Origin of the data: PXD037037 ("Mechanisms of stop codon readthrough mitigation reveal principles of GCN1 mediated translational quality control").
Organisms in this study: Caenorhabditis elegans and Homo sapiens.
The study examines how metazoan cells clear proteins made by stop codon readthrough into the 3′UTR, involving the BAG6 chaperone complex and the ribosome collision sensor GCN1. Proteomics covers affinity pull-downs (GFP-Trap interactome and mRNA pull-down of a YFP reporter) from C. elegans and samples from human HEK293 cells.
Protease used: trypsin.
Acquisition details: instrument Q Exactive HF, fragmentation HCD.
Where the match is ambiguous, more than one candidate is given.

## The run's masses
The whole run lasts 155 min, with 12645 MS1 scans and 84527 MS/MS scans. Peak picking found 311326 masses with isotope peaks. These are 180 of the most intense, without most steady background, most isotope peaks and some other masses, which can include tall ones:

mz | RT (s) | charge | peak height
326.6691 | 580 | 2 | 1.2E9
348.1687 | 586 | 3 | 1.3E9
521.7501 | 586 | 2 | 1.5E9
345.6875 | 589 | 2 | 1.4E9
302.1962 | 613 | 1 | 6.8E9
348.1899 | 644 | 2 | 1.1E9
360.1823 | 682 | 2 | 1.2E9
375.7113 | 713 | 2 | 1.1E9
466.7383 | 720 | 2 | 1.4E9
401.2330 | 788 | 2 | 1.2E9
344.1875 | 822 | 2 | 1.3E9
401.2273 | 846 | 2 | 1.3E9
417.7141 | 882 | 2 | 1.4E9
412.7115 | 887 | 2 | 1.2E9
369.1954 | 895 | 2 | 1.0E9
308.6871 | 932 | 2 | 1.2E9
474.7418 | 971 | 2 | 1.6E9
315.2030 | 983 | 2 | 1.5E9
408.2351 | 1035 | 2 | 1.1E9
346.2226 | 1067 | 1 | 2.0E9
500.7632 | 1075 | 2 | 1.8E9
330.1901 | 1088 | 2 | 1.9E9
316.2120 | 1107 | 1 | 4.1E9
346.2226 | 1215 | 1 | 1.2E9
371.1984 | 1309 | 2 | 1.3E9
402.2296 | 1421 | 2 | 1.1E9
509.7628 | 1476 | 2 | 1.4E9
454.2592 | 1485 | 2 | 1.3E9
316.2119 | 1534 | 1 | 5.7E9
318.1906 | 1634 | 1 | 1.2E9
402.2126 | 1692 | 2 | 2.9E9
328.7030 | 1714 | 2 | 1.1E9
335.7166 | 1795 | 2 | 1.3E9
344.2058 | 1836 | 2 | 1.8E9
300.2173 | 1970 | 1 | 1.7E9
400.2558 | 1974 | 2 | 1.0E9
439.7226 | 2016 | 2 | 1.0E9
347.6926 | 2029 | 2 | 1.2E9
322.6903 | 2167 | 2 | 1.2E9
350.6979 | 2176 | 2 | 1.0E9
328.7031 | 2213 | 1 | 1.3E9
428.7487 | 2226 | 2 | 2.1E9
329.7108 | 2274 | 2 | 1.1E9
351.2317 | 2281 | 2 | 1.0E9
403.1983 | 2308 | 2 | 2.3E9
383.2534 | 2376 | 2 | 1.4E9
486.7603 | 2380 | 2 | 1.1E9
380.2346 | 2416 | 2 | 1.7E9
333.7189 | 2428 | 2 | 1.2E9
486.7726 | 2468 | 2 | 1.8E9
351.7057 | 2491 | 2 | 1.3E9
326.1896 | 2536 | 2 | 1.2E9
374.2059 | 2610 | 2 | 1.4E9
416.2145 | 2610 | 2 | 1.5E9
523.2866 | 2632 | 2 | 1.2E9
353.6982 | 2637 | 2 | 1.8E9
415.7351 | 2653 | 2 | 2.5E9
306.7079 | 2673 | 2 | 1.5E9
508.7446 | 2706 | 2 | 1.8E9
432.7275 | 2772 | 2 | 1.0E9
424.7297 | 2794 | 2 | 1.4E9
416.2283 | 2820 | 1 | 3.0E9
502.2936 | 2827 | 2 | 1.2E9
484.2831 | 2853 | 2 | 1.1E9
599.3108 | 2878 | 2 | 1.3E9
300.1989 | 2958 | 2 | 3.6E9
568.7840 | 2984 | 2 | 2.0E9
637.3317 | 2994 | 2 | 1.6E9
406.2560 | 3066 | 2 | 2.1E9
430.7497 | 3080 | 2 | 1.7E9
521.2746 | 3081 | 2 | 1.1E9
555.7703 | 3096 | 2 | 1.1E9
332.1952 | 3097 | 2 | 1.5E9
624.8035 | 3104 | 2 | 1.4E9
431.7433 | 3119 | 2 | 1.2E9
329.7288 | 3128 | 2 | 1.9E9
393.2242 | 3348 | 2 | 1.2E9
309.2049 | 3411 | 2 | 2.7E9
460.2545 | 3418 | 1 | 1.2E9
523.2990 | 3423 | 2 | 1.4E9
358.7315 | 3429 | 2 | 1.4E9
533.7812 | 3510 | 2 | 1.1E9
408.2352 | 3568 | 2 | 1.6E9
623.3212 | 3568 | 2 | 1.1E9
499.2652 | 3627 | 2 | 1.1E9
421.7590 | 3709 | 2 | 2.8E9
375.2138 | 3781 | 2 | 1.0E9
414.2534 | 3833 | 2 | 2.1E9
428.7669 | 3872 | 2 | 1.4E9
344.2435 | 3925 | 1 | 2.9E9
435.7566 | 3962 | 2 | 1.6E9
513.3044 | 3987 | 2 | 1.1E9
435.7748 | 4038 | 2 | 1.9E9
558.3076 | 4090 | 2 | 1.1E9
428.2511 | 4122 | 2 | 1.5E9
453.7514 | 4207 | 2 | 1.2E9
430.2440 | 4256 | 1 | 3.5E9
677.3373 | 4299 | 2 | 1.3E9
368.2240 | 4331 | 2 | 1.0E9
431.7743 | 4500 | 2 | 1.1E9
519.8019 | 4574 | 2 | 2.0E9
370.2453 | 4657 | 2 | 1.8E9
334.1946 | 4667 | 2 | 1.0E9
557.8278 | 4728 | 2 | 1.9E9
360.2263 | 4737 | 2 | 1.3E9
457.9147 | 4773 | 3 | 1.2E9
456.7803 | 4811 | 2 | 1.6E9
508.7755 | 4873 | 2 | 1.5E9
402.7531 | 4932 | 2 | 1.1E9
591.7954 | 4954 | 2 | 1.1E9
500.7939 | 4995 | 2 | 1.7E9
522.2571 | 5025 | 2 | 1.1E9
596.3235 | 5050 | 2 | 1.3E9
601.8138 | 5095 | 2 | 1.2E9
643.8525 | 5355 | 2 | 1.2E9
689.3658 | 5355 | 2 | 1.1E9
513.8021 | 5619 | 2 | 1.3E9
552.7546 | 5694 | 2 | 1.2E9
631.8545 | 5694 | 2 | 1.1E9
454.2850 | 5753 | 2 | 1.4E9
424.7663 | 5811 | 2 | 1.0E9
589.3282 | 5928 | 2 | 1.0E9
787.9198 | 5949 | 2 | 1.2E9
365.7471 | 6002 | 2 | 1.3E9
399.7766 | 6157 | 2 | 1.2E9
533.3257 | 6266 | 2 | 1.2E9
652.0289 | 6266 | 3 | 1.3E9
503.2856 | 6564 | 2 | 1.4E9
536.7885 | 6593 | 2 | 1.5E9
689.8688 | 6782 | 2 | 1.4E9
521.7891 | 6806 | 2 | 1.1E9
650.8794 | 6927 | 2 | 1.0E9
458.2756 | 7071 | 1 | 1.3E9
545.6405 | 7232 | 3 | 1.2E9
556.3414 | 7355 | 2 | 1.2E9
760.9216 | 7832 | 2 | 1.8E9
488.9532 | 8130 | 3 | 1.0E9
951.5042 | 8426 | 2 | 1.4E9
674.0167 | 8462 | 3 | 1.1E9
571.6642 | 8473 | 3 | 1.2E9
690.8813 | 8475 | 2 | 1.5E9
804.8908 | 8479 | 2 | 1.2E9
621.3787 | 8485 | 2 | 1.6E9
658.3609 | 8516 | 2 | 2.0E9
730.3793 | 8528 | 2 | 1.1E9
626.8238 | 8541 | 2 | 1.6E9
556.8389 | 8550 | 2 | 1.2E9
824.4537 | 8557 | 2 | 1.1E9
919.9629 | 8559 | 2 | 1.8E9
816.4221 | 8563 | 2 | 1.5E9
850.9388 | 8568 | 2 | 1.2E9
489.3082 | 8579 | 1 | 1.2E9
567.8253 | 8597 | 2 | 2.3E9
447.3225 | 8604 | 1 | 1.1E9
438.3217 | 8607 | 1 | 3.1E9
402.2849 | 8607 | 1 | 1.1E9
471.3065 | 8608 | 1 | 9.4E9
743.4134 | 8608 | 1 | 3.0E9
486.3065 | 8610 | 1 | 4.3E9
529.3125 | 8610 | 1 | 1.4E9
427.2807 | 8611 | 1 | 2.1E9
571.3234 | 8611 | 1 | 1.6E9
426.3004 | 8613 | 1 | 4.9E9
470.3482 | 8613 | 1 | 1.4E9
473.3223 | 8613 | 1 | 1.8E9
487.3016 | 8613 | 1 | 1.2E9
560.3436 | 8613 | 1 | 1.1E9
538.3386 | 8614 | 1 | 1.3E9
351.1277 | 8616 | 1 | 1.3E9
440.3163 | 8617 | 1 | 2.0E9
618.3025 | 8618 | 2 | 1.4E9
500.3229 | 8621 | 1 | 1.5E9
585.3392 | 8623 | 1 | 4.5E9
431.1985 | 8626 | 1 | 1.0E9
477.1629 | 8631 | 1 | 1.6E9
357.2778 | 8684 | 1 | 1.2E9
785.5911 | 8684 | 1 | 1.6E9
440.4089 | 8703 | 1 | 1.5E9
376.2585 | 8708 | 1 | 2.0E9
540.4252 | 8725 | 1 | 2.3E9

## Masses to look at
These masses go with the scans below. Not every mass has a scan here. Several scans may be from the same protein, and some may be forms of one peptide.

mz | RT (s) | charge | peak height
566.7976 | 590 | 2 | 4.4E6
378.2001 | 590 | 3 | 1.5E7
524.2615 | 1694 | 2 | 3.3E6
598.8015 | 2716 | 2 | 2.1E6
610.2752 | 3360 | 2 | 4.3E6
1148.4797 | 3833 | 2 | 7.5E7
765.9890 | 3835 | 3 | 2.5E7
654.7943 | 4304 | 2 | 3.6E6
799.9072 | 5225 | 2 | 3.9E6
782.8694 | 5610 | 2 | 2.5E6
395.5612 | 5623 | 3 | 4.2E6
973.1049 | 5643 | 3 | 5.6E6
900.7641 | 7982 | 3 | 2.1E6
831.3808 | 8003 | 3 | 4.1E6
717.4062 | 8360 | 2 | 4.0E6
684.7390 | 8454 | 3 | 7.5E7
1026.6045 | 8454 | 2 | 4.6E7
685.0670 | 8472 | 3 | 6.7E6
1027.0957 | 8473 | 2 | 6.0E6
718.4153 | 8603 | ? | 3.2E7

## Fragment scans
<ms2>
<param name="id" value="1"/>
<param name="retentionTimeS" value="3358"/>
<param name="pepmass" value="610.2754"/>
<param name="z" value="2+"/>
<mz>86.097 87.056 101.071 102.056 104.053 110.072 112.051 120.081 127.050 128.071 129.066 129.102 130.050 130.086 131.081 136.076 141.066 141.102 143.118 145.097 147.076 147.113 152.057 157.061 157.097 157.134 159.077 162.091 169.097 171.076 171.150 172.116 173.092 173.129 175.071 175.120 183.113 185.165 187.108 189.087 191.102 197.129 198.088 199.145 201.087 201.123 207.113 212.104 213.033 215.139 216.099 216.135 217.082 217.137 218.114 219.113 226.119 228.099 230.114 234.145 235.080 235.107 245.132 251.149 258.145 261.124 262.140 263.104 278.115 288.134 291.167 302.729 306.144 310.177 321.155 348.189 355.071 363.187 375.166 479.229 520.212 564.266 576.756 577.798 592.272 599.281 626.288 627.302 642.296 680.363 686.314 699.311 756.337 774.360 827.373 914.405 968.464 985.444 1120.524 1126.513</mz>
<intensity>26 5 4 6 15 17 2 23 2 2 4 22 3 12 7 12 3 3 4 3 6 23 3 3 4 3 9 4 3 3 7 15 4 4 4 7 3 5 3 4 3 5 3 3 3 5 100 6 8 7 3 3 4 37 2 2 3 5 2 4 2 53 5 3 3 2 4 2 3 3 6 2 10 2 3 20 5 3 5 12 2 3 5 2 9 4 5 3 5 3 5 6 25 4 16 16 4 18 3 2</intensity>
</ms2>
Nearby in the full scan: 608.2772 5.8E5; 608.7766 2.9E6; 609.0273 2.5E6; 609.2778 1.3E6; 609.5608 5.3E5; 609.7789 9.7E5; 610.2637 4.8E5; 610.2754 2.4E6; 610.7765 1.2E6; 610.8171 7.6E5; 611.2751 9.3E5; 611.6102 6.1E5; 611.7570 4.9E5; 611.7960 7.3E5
Explained peaks: 147.11 [y1 +K], 234.15 [y2 +S], 291.17 [y3 +G], 348.19 [y4 +G], 479.23 [y5 +M], 642.30 [y6 +Y], 699.31 [y7 +G], 756.34 [y8 +G], 827.37 [y9 +A], 914.41 [y10 +S], 985.44 [y11 +A], 235.11 [b2 +SF], 306.14 [b3 +A], 129.10 [y1-H2O], 130.09 [y1-NH3], 216.14 [y2-H2O], 288.13 [b3-H2O], 375.17 [b4-H2O], 207.11 [a2], 101.07 [int(AG-CO)], 129.07 [int(AG)], 131.08 [int(AS-CO)], 141.07 [int(AS-H2O)], 159.08 [int(AS)], 198.09 [int(SAG-H2O)], 212.10 [int(ASA-H2O)], 216.10 [int(SAG)], 219.11 [int(FA)], 230.11 [int(ASA)], 278.12 [int(GGY)], 104.05 [imm. M], 120.08 [imm. F], 136.08 [imm. Y]
Likeliest peptide: SFASAGGYMGGSK (99%)
Source protein: Serine palmitoyltransferase 3 (sptl-3, Q9XVI6)

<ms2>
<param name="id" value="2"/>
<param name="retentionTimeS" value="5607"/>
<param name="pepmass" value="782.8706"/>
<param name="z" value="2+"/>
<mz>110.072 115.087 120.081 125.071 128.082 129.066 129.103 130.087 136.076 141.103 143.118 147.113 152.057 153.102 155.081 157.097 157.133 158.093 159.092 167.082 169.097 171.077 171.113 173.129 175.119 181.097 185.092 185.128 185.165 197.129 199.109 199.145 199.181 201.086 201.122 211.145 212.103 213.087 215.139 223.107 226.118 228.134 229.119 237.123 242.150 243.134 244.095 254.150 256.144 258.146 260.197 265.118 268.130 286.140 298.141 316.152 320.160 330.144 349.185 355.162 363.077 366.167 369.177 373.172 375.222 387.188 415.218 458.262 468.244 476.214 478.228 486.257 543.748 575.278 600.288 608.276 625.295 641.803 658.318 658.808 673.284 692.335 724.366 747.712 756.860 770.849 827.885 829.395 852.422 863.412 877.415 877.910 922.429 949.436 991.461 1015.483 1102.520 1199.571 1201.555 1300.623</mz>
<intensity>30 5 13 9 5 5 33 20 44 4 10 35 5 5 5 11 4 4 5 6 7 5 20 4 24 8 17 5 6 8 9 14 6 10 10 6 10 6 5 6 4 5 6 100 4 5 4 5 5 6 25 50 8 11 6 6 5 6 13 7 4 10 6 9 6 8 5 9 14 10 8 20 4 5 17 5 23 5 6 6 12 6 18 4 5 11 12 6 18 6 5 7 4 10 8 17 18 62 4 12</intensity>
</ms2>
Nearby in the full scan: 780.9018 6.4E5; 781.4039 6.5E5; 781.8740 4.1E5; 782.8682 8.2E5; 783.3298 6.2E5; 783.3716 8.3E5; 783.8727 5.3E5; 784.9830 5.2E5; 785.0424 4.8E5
Explained peaks: 175.12 [y1 +R], 349.19 [y3 +SS], 478.23 [y4 +E], 625.30 [y5 +F], 724.37 [y6 +V], 852.42 [y7 +Q], 1015.48 [y8 +Y], 1102.52 [y9 +S], 1199.57 [y10 +P], 600.29 [y10++], 1300.62 [y11 +T], 265.12 [b2 +TY], 366.17 [b3 +T], 158.09 [y1-NH3], 608.28 [y5-NH3], 641.80 [y11-H2O++], 922.43 [b8-H2O], 237.12 [a2], 157.10 [int(PS-CO)], 167.08 [int(PS-H2O)], 171.11 [int(TP-CO)], 181.10 [int(TP-H2O)], 185.09 [int(PS)], 199.11 [int(TP)], 228.13 [int(QV)], 268.13 [int(TPS-H2O)], 286.14 [int(TPS)], 476.21 [int(PSYQ)], 120.08 [imm. F], 136.08 [imm. Y]
Likeliest peptide: TYTPSYQVFESSR (99%)
Source protein: Aquaporin-9 (aqp-8, Q7Z138)

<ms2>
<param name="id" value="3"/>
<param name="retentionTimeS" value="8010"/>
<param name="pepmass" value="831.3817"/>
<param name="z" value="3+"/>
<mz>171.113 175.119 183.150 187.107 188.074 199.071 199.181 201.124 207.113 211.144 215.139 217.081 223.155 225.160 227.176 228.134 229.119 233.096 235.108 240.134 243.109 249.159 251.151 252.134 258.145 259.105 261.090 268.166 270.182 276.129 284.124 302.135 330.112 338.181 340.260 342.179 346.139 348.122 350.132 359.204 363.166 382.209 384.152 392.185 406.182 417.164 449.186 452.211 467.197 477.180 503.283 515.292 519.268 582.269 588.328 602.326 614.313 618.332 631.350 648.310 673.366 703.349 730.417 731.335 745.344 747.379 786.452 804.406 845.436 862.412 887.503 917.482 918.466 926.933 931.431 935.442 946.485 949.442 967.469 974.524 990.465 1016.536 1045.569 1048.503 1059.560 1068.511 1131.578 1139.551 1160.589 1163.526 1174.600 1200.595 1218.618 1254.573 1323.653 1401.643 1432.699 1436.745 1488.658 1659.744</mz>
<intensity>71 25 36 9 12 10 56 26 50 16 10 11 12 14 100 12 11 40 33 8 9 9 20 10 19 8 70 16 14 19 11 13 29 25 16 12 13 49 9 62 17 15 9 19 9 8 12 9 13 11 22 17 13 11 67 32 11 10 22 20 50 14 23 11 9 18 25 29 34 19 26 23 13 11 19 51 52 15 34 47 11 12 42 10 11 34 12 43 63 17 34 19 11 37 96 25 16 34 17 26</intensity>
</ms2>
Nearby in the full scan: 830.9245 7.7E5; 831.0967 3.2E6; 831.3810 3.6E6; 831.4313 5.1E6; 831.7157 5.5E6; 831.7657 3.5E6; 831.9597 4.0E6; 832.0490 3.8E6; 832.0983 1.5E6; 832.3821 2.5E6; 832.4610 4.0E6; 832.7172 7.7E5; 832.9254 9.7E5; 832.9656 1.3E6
Explained peaks: 175.12 [y1 +R], 338.18 [y2 +Y], 588.33 [y4 +HI], 703.35 [y5 +D], 804.41 [y6 +T], 967.47 [y7 +Y], 1068.51 [y8 +T], 1139.55 [y9 +A], 1254.57 [y10 +D], 1401.64 [y11 +F], 1488.66 [y12 +S], 1659.74 [y14 +GN], 935.44 [y16++ +PL], 261.09 [b2 +ME], 348.12 [b3 +S], 949.44 [y7-H2O], 926.93 [y16-NH3++], 990.47 [y17-H2O++], 330.11 [b3-H2O], 477.18 [b4-H2O], 233.10 [a2], 259.11 [int(GNS)], 268.17 [int(PLG)], 350.13 [int(SFD)], 363.17 [int(SFQ)], 382.21 [int(PLGN)]
Likeliest peptide: MESFQPLGNSFDATYTDHIYR (99%)
Source protein: Serine palmitoyltransferase 3 (sptl-3, Q9XVI6)
Probably mixed in: VAVPNHGLEVDSVDLTDVQNLEK, charge 3, m/z 831.10; its peaks: 171.11 [b2], 270.18 [b3], 503.28 [y4], 618.33 [b6], 845.44 [y7], 917.48 [b9], 946.49 [y8], 1131.58 [b11], 1174.60 [y10], 1218.62 [b12], 1432.70 [b14]

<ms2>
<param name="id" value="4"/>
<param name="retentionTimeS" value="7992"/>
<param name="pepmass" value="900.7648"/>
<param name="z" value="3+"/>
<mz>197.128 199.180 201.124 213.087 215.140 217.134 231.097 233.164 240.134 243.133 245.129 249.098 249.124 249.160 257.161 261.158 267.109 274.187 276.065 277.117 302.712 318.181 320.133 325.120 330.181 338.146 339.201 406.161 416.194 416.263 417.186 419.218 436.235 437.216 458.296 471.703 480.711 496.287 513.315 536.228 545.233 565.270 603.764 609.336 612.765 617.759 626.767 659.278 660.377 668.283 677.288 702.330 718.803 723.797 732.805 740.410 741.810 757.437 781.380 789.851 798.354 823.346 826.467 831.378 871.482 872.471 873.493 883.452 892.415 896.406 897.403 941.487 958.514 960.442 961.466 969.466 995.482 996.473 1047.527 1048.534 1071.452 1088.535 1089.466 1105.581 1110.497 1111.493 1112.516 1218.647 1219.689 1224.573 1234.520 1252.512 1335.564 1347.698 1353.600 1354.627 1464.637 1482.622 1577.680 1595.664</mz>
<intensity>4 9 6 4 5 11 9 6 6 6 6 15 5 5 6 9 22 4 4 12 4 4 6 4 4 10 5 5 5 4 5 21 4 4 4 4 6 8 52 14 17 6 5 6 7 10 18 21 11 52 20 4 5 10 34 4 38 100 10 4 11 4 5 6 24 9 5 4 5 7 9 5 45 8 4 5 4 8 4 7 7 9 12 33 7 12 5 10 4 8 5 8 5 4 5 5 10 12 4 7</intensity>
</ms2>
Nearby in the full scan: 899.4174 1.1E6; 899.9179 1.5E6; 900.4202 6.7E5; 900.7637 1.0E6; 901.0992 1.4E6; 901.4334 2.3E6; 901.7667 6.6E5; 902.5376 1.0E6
Explained peaks: 274.19 [y2 +VR], 416.26 [y4 +AA], 513.32 [y5 +P], 257.16 [y5++], 660.38 [y6 +F], 757.44 [y7 +P], 871.48 [y8 +N], 436.24 [y8++], 958.51 [y9 +S], 1105.58 [y10 +F], 1218.65 [y11 +L], 1347.70 [y12 +E], 267.11 [b2 +EH], 338.15 [b3 +A], 437.22 [b4 +V], 565.27 [b5 +Q], 702.33 [b6 +H], 831.38 [b7 +E], 416.19 [b7++], 480.71 [b8++ +E], 1089.47 [b9 +E], 545.23 [b9++], 1252.51 [b10 +Y], 626.77 [b10++], 677.29 [b11++ +T], 1482.62 [b12 +E], 741.81 [b12++], 798.35 [b13++ +L], 496.29 [y5-NH3], 740.41 [y7-NH3], 941.49 [y9-NH3], 1088.54 [y10-NH3], 249.10 [b2-H2O], 320.13 [b3-H2O], 471.70 [b8-H2O++], 1071.45 [b9-H2O], 536.23 [b9-H2O++], 1234.52 [b10-H2O], 617.76 [b10-H2O++], 1335.56 [b11-H2O], 668.28 [b11-H2O++], 732.81 [b12-H2O++], 1577.68 [b13-H2O], 789.85 [b13-NH3++], 213.09 [int(TE-H2O)], 215.14 [int(EL-CO)], 217.13 [int(PF-CO)], 231.10 [int(TE)], 233.16 [int(LF-CO)], 240.13 [int(PAA)], 243.13 [int(EL)], 245.13 [int(PF)], 261.16 [int(LF)], 339.20 [int(PAAV)]
Likeliest peptide: EHAVQHEEEYTELFSNPFPAAVR (99%)
Source protein: Propionyl-CoA carboxylase beta chain, mitochondrial (pccb-1, Q20676)

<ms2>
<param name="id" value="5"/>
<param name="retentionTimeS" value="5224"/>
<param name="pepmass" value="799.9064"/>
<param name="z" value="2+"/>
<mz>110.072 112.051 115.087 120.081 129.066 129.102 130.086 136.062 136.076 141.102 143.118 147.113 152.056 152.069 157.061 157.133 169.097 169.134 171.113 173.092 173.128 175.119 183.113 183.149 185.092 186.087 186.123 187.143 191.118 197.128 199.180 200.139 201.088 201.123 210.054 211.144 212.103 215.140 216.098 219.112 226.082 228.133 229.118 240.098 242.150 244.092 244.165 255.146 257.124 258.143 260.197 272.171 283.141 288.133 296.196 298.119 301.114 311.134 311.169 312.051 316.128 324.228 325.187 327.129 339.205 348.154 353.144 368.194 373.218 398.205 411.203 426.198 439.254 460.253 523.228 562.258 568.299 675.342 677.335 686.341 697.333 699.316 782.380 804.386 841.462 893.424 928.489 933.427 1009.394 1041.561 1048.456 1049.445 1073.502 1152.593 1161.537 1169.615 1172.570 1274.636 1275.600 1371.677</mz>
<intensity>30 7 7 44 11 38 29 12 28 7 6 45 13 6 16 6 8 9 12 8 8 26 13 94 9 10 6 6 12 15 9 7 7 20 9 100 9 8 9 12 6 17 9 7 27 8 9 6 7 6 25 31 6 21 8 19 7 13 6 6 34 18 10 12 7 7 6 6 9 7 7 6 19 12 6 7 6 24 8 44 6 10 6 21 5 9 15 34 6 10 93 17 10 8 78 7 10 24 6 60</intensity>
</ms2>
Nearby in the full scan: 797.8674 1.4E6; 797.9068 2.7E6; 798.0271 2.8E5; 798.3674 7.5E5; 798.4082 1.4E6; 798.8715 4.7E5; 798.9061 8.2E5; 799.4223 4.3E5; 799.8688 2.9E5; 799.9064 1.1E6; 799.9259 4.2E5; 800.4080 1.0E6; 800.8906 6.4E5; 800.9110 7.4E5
Explained peaks: 175.12 [y1 +R], 272.17 [y2 +P], 373.22 [y3 +T], 460.25 [y4 +S], 675.34 [y6 +SQ], 804.39 [y7 +E], 933.43 [y8 +E], 1048.46 [y9 +D], 1161.54 [y10 +I], 1371.68 [y12 +PL], 686.34 [y12++], 129.07 [b2 +GA], 228.13 [b3 +V], 325.19 [b4 +P], 255.15 [y2-NH3], 677.34 [y12-H2O++], 200.14 [a3], 324.23 [int(PLI)], 439.25 [int(PLID)], 568.30 [int(PLIDE)]
Likeliest peptide: GAVPLIDEESQSTPR (99%)
Source protein: Solute carrier family 12 member 9 (CELE_T04B8.5, O44846)

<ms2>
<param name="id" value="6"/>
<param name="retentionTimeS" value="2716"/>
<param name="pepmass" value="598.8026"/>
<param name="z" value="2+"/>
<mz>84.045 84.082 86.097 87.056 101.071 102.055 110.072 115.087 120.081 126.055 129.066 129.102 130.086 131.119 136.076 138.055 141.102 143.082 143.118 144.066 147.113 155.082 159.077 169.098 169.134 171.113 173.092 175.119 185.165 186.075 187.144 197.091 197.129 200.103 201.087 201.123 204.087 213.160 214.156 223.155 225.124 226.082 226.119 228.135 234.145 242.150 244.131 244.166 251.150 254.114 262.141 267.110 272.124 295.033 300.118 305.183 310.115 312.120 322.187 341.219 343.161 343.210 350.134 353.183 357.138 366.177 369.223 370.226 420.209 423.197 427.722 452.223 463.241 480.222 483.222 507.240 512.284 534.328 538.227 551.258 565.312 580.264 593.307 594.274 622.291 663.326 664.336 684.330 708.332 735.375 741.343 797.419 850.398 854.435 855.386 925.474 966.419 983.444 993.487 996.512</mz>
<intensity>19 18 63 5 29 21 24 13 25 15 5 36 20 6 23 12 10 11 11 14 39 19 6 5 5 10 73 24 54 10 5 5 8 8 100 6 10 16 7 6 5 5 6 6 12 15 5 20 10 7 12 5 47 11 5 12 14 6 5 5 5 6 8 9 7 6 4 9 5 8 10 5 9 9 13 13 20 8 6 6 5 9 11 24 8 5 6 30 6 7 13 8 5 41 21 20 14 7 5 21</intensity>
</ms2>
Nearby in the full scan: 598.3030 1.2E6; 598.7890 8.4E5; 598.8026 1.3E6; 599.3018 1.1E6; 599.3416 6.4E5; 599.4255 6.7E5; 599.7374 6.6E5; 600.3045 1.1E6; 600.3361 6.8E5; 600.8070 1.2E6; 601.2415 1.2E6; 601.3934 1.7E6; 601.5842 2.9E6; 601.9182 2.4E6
Explained peaks: 147.11 [y1 +K], 262.14 [y2 +D], 512.28 [y4 +HI], 684.33 [y6 +GD], 797.42 [y7 +L], 854.44 [y8 +G], 427.72 [y8++], 925.47 [y9 +A], 463.24 [y9++], 996.51 [y10 +A], 201.09 [b2 +AE], 272.12 [b3 +A], 343.16 [b4 +A], 129.10 [y1-H2O], 130.09 [y1-NH3], 254.11 [b3-H2O], 173.09 [a2], 244.13 [a3], 200.10 [int(AAG)], 228.14 [int(GLG)], 242.15 [int(AGL)], 310.12 [int(GDH)], 366.18 [int(DHI)], 423.20 [int(LGDH)], 84.05 [imm. E-H2O], 84.08 [imm. K-NH3], 86.10 [imm. L/I], 102.06 [imm. E], 110.07 [imm. H]
Likeliest peptide: AEAAGLGDHIDK (99%)
Source protein: Nascent polypeptide-associated complex subunit alpha (icd-2, Q86S66)

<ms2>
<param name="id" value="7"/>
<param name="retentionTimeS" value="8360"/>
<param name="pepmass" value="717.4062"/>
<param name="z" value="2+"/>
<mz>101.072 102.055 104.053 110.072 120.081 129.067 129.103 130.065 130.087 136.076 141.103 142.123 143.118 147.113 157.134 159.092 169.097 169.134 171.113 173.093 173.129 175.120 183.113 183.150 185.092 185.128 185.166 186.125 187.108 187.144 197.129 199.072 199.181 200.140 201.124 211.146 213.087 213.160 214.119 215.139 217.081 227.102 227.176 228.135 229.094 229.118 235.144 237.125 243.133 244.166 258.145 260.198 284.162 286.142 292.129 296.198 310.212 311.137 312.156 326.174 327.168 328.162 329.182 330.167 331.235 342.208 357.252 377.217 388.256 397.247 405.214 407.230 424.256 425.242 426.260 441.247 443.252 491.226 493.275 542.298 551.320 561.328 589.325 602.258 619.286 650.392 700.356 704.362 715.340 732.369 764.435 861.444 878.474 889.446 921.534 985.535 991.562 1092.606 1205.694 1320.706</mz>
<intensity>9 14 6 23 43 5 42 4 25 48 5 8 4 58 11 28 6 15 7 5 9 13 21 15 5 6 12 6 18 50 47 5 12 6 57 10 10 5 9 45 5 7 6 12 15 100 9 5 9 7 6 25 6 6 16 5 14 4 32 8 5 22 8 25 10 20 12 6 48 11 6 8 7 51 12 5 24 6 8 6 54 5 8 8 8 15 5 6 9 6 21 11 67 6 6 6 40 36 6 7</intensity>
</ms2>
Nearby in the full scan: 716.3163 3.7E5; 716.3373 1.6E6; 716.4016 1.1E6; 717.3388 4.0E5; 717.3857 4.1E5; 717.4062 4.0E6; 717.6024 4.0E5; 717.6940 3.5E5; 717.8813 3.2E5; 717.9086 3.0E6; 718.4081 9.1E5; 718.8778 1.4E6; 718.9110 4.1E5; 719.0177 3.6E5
Explained peaks: 147.11 [y1 +K], 260.20 [y2 +I], 331.24 [y3 +A], 388.26 [y4 +G], 551.32 [y5 +Y], 650.39 [y6 +V], 764.44 [y7 +N], 878.47 [y8 +N], 991.56 [y9 +I], 1092.61 [y10 +T], 1205.69 [y11 +L], 1320.71 [y12 +D], 229.12 [b2 +LD], 443.25 [b4 +LT], 129.10 [y1-H2O], 130.09 [y1-NH3], 861.44 [y8-NH3], 425.24 [b4-H2O], 201.12 [a2], 101.07 [int(GA-CO)], 129.07 [int(GA)], 157.13 [int(AI-CO)], 185.13 [int(AI)], 186.13 [int(NV-CO)], 187.14 [int(LT-CO)], 197.13 [int(LT-H2O)], 200.14 [int(IN-CO)], 214.12 [int(NV)], 215.14 [int(LT)], 228.14 [int(IN)], 229.09 [int(NN)], 292.13 [int(YGA)], 312.16 [int(DLT-H2O)], 328.16 [int(NNV)], 329.18 [int(TIN)], 330.17 [int(DLT)], 405.21 [int(YGAI)], 441.25 [int(INNV)], 491.23 [int(NNVY)], 136.08 [imm. Y]
Likeliest peptide: LDLTINNVYGAIK (99%)
Source protein: Putative UDP-glucuronosyltransferase ugt-60 (ugt-60, P34317)

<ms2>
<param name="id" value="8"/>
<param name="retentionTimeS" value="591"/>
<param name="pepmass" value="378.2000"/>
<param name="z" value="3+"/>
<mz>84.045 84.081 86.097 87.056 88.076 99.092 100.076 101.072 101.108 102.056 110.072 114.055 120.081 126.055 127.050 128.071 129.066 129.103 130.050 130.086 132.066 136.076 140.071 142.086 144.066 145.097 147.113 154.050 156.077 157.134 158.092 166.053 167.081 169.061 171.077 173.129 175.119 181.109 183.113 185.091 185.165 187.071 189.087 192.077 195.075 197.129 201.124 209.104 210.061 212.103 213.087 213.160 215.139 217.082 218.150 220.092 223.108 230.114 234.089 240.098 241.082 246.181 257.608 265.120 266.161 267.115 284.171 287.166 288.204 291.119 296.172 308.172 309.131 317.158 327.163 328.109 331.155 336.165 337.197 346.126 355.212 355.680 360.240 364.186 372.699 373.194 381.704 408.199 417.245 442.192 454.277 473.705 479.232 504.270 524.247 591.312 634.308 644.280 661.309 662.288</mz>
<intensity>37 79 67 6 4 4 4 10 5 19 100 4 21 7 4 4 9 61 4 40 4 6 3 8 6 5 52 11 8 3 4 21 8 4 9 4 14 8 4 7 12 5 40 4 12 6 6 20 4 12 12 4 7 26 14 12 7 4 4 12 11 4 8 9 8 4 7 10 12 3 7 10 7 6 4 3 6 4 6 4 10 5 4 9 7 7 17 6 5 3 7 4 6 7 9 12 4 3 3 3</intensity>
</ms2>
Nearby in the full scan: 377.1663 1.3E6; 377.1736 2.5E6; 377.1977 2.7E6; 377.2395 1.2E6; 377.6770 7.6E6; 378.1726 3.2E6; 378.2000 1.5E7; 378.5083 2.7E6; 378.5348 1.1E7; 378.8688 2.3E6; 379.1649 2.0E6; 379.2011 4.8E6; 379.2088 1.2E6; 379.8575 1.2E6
Explained peaks: 147.11 [y1 +K], 284.17 [y2 +H], 355.21 [y3 +A], 454.28 [y4 +V], 296.17 [y5++ +H], 381.70 [y7++ +GN], 129.10 [y1-H2O], 130.09 [y1-NH3], 266.16 [y2-H2O], 337.20 [y3-H2O], 373.19 [y7-NH3++], 240.10 [b2-H2O], 241.08 [b2-NH3], 524.25 [b5-H2O], 661.31 [b6-H2O], 662.29 [b6-NH3], 331.16 [b6-H2O++], 101.07 [a1], 230.11 [a2], 308.17 [int(HVA)], 309.13 [int(GNH)], 408.20 [int(GNHV)], 84.05 [imm. E-H2O], 84.08 [imm. K-NH3], 86.10 [imm. L/I], 87.06 [imm. N], 101.11 [imm. K], 102.06 [imm. E], 110.07 [imm. H]
Likeliest peptide: QEIGNHVAHK (99%)
Source protein: Serine palmitoyltransferase 3 (sptl-3, Q9XVI6)

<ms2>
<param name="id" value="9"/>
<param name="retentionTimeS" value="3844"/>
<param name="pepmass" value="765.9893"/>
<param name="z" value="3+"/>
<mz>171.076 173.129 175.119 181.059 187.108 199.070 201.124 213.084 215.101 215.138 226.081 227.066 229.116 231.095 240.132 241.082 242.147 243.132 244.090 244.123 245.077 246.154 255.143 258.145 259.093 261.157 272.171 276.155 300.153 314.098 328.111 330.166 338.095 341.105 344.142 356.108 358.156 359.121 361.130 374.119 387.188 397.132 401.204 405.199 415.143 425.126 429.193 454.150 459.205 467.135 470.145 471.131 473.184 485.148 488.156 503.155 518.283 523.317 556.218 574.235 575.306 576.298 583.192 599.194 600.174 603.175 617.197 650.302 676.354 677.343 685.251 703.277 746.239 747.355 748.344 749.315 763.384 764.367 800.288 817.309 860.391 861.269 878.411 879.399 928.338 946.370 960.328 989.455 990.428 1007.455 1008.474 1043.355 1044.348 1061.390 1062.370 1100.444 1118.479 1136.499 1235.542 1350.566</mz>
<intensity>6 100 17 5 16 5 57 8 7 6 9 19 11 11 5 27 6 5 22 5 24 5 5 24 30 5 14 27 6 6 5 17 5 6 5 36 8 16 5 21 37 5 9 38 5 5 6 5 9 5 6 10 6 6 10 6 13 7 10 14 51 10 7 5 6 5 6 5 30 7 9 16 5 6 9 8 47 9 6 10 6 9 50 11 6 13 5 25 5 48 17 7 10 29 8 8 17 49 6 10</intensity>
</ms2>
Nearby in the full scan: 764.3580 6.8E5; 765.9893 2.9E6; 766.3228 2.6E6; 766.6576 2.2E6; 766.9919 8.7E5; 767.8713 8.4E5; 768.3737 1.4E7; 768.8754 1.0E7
Explained peaks: 276.16 [y2 +EK], 405.20 [y3 +E], 518.28 [y4 +I], 575.31 [y5 +G], 676.35 [y6 +T], 763.38 [y7 +S], 878.41 [y8 +D], 1007.46 [y9 +E], 1136.50 [y10 +E], 201.12 [b2 +TV], 330.17 [b3 +E], 459.21 [b4 +E], 574.24 [b5 +D], 703.28 [b6 +E], 946.37 [b8 +NE], 1061.39 [b9 +D], 258.15 [y2-H2O], 387.19 [y3-H2O], 860.39 [y8-H2O], 989.46 [y9-H2O], 990.43 [y9-NH3], 1118.48 [y10-H2O], 556.22 [b5-H2O], 800.29 [b7-NH3], 173.13 [a2], 187.11 [int(DV-CO)], 215.10 [int(DV)], 215.14 [int(IE-CO)], 227.07 [int(ED-H2O)], 229.12 [int(VE)], 241.08 [int(EE-H2O)], 243.13 [int(IE)], 245.08 [int(ED)], 259.09 [int(EE)], 356.11 [int(EED-H2O)], 359.12 [int(DEN)], 374.12 [int(EED)], 401.20 [int(TGIE)]
Likeliest peptide: TVEEDENEDVEEDSTGIEEK (99%)
Source protein: Nascent polypeptide-associated complex subunit alpha (icd-2, Q86S66)

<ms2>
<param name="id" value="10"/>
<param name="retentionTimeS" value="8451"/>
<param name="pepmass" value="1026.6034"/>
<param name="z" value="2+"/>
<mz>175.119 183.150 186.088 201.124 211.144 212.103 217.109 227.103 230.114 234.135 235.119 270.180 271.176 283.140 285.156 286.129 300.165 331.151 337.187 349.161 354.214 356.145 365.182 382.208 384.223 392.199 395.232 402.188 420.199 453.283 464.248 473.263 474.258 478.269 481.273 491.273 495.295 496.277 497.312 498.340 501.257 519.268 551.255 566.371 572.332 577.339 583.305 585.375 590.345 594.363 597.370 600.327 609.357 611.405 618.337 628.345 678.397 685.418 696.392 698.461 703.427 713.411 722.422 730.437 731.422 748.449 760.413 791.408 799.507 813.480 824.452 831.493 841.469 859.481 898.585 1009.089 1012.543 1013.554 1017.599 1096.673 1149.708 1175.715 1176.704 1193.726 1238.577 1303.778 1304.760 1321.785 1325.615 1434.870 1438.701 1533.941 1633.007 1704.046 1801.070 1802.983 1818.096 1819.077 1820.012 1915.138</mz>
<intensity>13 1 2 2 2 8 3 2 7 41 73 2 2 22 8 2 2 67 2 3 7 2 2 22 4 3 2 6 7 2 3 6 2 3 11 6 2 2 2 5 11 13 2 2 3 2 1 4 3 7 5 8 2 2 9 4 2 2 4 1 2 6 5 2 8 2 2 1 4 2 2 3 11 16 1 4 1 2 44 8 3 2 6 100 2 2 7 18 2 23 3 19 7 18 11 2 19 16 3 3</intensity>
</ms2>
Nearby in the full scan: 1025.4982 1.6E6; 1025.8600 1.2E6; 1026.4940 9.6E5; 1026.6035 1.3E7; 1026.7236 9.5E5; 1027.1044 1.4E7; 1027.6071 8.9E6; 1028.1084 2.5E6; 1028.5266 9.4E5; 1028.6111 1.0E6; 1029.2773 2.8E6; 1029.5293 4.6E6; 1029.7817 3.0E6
Explained peaks: 175.12 [y1 +R], 498.34 [y4 +PLI], 585.38 [y5 +S], 698.46 [y6 +I], 799.51 [y7 +T], 1096.67 [y10 +PTV], 1193.73 [y11 +P], 597.37 [y11++], 1321.79 [y12 +Q], 1434.87 [y13 +L], 1533.94 [y14 +V], 1633.01 [y15 +V], 1704.05 [y16 +A], 1818.10 [y17 +N], 1915.14 [y18 +P], 235.12 [b2 +HP], 349.16 [b3 +N], 420.20 [b4 +A], 519.27 [b5 +V], 618.34 [b6 +V], 731.42 [b7 +L], 859.48 [b8 +Q], 271.18 [y2-NH3], 1175.72 [y11-H2O], 1176.70 [y11-NH3], 1303.78 [y12-H2O], 1304.76 [y12-NH3], 1801.07 [y17-NH3], 217.11 [b2-H2O], 331.15 [b3-H2O], 402.19 [b4-H2O], 501.26 [b5-H2O], 600.33 [b6-H2O], 713.41 [b7-H2O], 841.47 [b8-H2O], 491.27 [a5], 590.35 [a6], 703.43 [a7], 1017.60 [precursor-H2O++], 183.15 [int(PL-CO)], 186.09 [int(NA)], 201.12 [int(TV)], 211.14 [int(PL)], 212.10 [int(PN)], 270.18 [int(AVV)], 283.14 [int(PNA)], 285.16 [int(NAV)], 382.21 [int(PNAV)], 384.22 [int(NAVV)], 395.23 [int(PPTV)], 496.28 [int(PPTVT)], 594.36 [int(PNAVVL)], 609.36 [int(PPTVTI)]
Likeliest peptide: HPNAVVLQPPTVTISPLIR (99%)
Source protein: ATP synthase F(0) complex subunit e, mitochondrial (CELE_R04F11.2, Q21732)

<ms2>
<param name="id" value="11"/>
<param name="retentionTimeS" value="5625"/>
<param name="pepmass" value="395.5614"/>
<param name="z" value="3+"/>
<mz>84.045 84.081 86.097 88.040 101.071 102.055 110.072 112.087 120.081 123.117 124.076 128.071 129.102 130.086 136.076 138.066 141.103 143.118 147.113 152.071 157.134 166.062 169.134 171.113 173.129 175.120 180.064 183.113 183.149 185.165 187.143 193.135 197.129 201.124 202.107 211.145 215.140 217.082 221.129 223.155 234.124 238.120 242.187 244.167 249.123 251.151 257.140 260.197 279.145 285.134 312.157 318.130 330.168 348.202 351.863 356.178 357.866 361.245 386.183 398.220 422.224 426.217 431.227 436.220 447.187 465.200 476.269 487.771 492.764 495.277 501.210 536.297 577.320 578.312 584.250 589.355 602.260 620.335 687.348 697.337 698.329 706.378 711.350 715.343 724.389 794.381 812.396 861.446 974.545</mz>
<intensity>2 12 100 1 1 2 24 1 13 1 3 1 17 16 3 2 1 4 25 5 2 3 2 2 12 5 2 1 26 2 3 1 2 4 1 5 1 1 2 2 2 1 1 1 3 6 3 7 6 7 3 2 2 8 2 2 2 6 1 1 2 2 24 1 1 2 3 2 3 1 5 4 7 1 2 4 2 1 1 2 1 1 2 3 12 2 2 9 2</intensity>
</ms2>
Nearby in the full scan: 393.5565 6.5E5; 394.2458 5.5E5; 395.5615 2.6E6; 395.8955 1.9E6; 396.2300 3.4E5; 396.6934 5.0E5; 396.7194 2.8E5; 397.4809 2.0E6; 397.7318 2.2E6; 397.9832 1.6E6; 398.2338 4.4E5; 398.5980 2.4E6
Explained peaks: 147.11 [y1 +K], 260.20 [y2 +L], 361.25 [y3 +T], 476.27 [y4 +D], 577.32 [y5 +T], 724.39 [y6 +F], 861.45 [y7 +H], 431.23 [y7++], 487.77 [y8++ +I], 536.30 [y9++ +P], 357.87 [y9+++], 211.15 [b2 +IP], 129.10 [y1-H2O], 130.09 [y1-NH3], 242.19 [y2-H2O], 706.38 [y6-H2O], 422.22 [y7-H2O++], 193.14 [b2-H2O], 183.15 [a2], 187.14 [int(TL-CO)], 197.13 [int(TL-H2O)], 215.14 [int(TL)], 217.08 [int(TD)], 221.13 [int(FT-CO)], 223.16 [int(IH-CO)], 249.12 [int(FT)], 251.15 [int(IH)], 257.14 [int(HF-CO)], 285.13 [int(HF)], 312.16 [int(DTL-H2O)], 318.13 [int(TDT)], 330.17 [int(DTL)], 348.20 [int(PIH)], 386.18 [int(HFT)], 398.22 [int(IHF)], 465.20 [int(FTDT)], 501.21 [int(HFTD)], 711.35 [int(PIHFTD)], 84.08 [imm. K-NH3], 86.10 [imm. L/I], 88.04 [imm. D], 110.07 [imm. H], 120.08 [imm. F]
Likeliest peptide: IPIHFTDTLK (99%)
Source protein: Putative UDP-glucuronosyltransferase ugt-60 (ugt-60, P34317)

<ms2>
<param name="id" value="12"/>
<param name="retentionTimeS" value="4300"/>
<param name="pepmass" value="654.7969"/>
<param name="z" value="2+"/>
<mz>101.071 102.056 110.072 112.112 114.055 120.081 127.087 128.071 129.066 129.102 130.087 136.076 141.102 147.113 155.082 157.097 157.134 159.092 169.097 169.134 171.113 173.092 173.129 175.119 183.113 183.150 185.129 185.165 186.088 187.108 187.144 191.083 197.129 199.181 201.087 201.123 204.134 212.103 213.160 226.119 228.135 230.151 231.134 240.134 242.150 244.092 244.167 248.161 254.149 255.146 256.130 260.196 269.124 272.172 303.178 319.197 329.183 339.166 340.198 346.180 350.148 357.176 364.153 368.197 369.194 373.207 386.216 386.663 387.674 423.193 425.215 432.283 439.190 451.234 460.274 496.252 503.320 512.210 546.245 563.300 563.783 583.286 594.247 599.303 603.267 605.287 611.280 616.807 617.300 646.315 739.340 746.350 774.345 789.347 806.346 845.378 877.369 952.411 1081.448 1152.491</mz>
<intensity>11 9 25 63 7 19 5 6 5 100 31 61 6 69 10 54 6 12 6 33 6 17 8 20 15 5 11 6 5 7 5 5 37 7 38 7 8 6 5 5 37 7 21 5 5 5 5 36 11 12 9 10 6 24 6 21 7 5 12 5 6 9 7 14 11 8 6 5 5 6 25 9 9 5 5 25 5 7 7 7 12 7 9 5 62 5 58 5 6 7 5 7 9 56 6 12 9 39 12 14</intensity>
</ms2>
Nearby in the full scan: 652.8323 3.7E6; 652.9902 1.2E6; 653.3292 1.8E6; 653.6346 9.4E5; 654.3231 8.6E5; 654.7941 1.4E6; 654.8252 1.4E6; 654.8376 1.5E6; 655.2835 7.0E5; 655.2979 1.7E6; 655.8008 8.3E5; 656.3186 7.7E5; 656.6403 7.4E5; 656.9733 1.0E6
Explained peaks: 175.12 [y1 +R], 272.17 [y2 +P], 386.22 [y3 +N], 546.25 [y4 +C[+57.0215]], 603.27 [y5 +G], 789.35 [y6 +W], 952.41 [y7 +Y], 1081.45 [y8 +E], 1152.49 [y9 +A], 157.10 [b2 +GV], 228.14 [b3 +A], 357.18 [b4 +E], 255.15 [y2-NH3], 386.66 [y6-NH3++], 339.17 [b4-H2O], 129.10 [a2], 329.18 [a4], 364.15 [int(AEY)], 102.06 [imm. E], 136.08 [imm. Y], 159.09 [imm. W]
Likeliest peptide: GVAEYWGC[+57.0215]NPR (99%)
Source protein: Serine palmitoyltransferase 3 (sptl-3, Q9XVI6)

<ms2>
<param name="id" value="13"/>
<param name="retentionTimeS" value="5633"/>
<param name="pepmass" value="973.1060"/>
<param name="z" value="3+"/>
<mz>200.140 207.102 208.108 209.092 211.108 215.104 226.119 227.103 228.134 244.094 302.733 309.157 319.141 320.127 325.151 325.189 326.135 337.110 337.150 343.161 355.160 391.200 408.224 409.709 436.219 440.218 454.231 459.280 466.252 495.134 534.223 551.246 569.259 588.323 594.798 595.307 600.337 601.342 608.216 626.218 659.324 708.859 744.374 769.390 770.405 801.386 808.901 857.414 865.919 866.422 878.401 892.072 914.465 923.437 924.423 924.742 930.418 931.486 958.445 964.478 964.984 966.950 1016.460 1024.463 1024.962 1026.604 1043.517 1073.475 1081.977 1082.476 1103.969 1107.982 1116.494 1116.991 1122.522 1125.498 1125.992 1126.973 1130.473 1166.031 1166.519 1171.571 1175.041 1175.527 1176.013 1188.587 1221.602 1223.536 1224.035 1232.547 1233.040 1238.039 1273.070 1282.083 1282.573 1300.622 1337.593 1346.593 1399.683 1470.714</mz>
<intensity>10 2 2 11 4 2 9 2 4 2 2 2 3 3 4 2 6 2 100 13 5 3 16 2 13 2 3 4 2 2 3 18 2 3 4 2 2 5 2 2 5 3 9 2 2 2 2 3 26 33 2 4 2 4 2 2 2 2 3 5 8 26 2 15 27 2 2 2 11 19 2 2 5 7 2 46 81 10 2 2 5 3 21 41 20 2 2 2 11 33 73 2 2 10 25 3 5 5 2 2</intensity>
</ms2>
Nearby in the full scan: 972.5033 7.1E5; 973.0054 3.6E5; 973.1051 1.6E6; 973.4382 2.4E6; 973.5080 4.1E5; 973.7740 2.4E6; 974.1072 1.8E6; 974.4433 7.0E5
Explained peaks: 459.28 [y3 +QRR], 588.32 [y4 +E], 409.71 [y6++ +TE], 931.49 [y7 +L], 466.25 [y7++], 1188.59 [y9 +QE], 594.80 [y9++], 659.32 [y10++ +E], 708.86 [y11++ +V], 744.37 [y12++ +A], 808.90 [y13++ +E], 865.92 [y14++ +N], 923.44 [y15++ +D], 966.95 [y16++ +S], 1024.46 [y17++ +D], 1081.98 [y18++ +D], 1125.50 [y19++ +S], 1175.04 [y20++ +V], 1232.55 [y21++ +D], 1282.08 [y22++ +V], 227.10 [b2 +EP], 355.16 [b3 +Q], 454.23 [b4 +V], 569.26 [b5 +D], 801.39 [y6-NH3], 914.47 [y7-NH3], 1043.52 [y8-NH3], 1171.57 [y9-NH3], 1300.62 [y10-NH3], 1399.68 [y11-NH3], 1470.71 [y12-NH3], 857.41 [y14-NH3++], 958.45 [y16-NH3++], 1073.48 [y18-NH3++], 1116.49 [y19-H2O++], 1116.99 [y19-NH3++], 1166.03 [y20-H2O++], 1166.52 [y20-NH3++], 1223.54 [y21-H2O++], 1224.04 [y21-NH3++], 1273.07 [y22-H2O++], 1337.59 [y23-NH3++], 209.09 [b2-H2O], 337.15 [b3-H2O], 436.22 [b4-H2O], 551.25 [b5-H2O], 200.14 [int(QV-CO)], 215.10 [int(VD)], 226.12 [int(PQ)], 228.13 [int(QV)], 244.09 [int(NE)], 325.19 [int(PQV)], 343.16 [int(QVD)], 440.22 [int(PQVD)], 866.42 [y14++ isotope], 1024.96 [y17++ isotope], 1082.48 [y18++ isotope], 1125.99 [y19++ isotope], 1233.04 [y21++ isotope]
Likeliest peptide: EPQVDVSDDSDNEAVEQELTEEQRR (99%)
Source protein: Nascent polypeptide-associated complex subunit alpha (icd-2, Q86S66)

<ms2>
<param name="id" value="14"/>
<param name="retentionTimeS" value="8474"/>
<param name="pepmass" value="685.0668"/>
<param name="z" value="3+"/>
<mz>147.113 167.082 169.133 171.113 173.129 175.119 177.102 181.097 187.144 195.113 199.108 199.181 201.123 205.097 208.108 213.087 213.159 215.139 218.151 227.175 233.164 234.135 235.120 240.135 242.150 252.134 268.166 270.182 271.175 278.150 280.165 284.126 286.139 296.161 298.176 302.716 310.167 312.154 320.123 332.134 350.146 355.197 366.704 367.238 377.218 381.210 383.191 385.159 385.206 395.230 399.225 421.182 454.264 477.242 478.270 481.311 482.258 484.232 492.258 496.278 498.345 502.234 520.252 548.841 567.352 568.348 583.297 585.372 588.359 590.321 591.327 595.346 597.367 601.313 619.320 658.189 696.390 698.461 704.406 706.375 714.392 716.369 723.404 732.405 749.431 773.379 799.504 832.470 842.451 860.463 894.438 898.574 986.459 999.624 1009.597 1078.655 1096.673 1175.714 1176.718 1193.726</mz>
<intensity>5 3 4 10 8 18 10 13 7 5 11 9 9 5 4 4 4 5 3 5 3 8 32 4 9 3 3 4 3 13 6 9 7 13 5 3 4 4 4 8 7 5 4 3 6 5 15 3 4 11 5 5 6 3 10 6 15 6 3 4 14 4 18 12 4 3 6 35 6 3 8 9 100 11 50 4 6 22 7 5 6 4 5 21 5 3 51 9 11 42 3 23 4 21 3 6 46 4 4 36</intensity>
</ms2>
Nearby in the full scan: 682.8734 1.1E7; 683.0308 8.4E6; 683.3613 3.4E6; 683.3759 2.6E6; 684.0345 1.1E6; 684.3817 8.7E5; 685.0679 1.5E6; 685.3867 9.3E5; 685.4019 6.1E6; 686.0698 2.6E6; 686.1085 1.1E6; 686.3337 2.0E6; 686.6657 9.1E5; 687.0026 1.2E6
Relative to scan 10, the neutral mass is about 0.99 Da heavier. Recurring here: scan 10's y1, y4, y5, y6, y7, y10, y11 and y11++. Moved by the same mass: that scan's b3 to 350.15, b4 to 421.18, b5 to 520.25, b6 to 619.32, b7 to 732.41.
Explained peaks: 175.12 [y1 +R], 498.35 [y4 +PLI], 585.37 [y5 +S], 698.46 [y6 +I], 799.50 [y7 +T], 898.57 [y8 +V], 999.62 [y9 +T], 1096.67 [y10 +P], 548.84 [y10++], 1193.73 [y11 +P], 597.37 [y11++], 235.12 [b2 +HP], 350.15 [b3 +N[+0.9840]], 421.18 [b4 +A], 520.25 [b5 +V], 619.32 [b6 +V], 310.17 [b6++], 732.41 [b7 +L], 366.70 [b7++], 860.46 [b8 +Q], 271.18 [y2-NH3], 481.31 [y4-NH3], 568.35 [y5-NH3], 1078.66 [y10-H2O], 1175.71 [y11-H2O], 588.36 [y11-H2O++], 332.13 [b3-H2O], 601.31 [b6-H2O], 714.39 [b7-H2O], 842.45 [b8-H2O], 492.26 [a5], 591.33 [a6], 704.41 [a7], 832.47 [a8], 171.11 [int(AV)], 173.13 [int(TV-CO)], 181.10 [int(PT-H2O)], 187.14 [int(TI-CO)], 195.11 [int(PP)], 199.11 [int(PT)], 199.18 [int(LI-CO)], 201.12 [int(TV)], 213.09 [int(PN[+0.9840])], 213.16 [int(VL)], 215.14 [int(TI)], 227.18 [int(LI)], 242.15 [int(LQ)], 270.18 [int(AVV)], 278.15 [int(PPT-H2O)], 280.17 [int(PTV-H2O)], 284.13 [int(PN[+0.9840]A)], 286.14 [int(N[+0.9840]AV)], 296.16 [int(PPT)], 298.18 [int(PTV)], 383.19 [int(PN[+0.9840]AV)], 385.21 [int(N[+0.9840]AVV)], 395.23 [int(PPTV)], 399.23 [int(PTVT)], 482.26 [int(PN[+0.9840]AVV)], 496.28 [int(PPTVT)], 595.35 [int(PN[+0.9840]AVVL)], 1176.72 [y11-H2O isotope]
Likeliest peptide: HPN[+0.9840]AVVLQPPTVTISPLIR (99%)
Source protein: ATP synthase F(0) complex subunit e, mitochondrial (CELE_R04F11.2, Q21732)

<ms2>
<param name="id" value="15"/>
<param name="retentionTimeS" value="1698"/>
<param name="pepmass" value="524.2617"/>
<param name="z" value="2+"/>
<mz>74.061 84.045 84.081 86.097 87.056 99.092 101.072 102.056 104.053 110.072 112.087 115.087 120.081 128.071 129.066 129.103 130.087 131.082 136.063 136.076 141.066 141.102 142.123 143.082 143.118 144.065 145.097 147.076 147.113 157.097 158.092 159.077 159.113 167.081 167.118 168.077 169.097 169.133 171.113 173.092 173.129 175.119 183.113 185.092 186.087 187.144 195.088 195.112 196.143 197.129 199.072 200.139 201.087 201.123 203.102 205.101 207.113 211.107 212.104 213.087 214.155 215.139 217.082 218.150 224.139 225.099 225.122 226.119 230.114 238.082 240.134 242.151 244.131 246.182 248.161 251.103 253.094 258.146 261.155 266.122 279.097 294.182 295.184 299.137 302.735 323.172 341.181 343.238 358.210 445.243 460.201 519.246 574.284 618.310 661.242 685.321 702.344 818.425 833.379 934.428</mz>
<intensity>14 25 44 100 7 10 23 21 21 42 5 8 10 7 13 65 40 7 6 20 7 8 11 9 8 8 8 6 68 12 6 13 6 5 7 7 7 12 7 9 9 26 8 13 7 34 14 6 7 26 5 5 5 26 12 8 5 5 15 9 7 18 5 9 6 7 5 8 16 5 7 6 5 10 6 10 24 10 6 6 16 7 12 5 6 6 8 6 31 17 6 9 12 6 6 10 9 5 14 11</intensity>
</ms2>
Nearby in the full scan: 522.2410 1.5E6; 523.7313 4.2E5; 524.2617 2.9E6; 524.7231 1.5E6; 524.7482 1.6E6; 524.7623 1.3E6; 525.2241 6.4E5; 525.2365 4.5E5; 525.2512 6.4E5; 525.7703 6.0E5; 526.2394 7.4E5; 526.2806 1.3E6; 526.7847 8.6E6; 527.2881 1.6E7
Explained peaks: 147.11 [y1 +K], 261.16 [y2 +N], 358.21 [y3 +P], 445.24 [y4 +S], 574.28 [y5 +E], 702.34 [y6 +Q], 833.38 [y7 +M], 934.43 [y8 +T], 215.14 [b2 +IT], 129.10 [y1-H2O], 130.09 [y1-NH3], 244.13 [y2-NH3], 341.18 [y3-NH3], 685.32 [y6-NH3], 197.13 [b2-H2O], 187.14 [a2], 299.14 [int(SPN)], 74.06 [imm. T], 84.05 [imm. E-H2O], 84.08 [imm. K-NH3], 86.10 [imm. L/I], 87.06 [imm. N], 101.07 [imm. Q], 102.06 [imm. E], 104.05 [imm. M]
Likeliest peptide: ITMQESPNK (99%)
Source protein: DNA replication licensing factor MCM2 (mcm-2, Q9XXI9)

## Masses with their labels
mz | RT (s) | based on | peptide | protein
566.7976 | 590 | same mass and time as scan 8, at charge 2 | QEIGNHVAHK | sptl-3
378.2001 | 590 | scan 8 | QEIGNHVAHK | sptl-3
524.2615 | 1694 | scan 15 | ITMQESPNK | mcm-2
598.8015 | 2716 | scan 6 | AEAAGLGDHIDK | icd-2
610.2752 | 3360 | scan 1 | SFASAGGYMGGSK | sptl-3
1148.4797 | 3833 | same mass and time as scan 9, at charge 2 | TVEEDENEDVEEDSTGIEEK | icd-2
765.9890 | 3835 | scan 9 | TVEEDENEDVEEDSTGIEEK | icd-2
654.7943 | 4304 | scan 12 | GVAEYWGC[+57.0215]NPR | sptl-3
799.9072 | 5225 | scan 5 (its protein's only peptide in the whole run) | GAVPLIDEESQSTPR | Solute carrier family 12 member 9 (O44846) (rests on one peptide)
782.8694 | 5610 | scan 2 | TYTPSYQVFESSR | aqp-8
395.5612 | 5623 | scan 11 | IPIHFTDTLK | ugt-60
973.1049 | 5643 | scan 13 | EPQVDVSDDSDNEAVEQELTEEQRR | icd-2
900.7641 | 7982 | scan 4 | EHAVQHEEEYTELFSNPFPAAVR | pccb-1
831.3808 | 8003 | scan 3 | MESFQPLGNSFDATYTDHIYR | sptl-3
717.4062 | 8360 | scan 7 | LDLTINNVYGAIK | ugt-60
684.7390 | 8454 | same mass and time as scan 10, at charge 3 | HPNAVVLQPPTVTISPLIR | ATP synthase F(0) complex subunit e, mitochondrial (Q21732)
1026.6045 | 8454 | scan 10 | HPNAVVLQPPTVTISPLIR | ATP synthase F(0) complex subunit e, mitochondrial (Q21732)
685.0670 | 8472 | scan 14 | HPN[+0.9840]AVVLQPPTVTISPLIR | ATP synthase F(0) complex subunit e, mitochondrial (Q21732)
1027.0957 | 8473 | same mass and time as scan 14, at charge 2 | HPN[+0.9840]AVVLQPPTVTISPLIR | ATP synthase F(0) complex subunit e, mitochondrial (Q21732)
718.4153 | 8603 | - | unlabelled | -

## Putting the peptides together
- Scans 1, 3, 8 and 12: 4 peptides of Serine palmitoyltransferase 3 (sptl-3, Q9XVI6). These scans cover residues 75-95, 174-183, 324-334 and 346-358 of its 512 residues.
- Scans 6, 9 and 13: 3 peptides of Nascent polypeptide-associated complex subunit alpha (icd-2, Q86S66). These scans cover residues 14-38, 40-51 and 140-159 of its 195 residues.
- Scans 7 and 11: 2 peptides of Putative UDP-glucuronosyltransferase ugt-60 (ugt-60, P34317). These scans cover residues 74-83 and 420-432 of its 507 residues.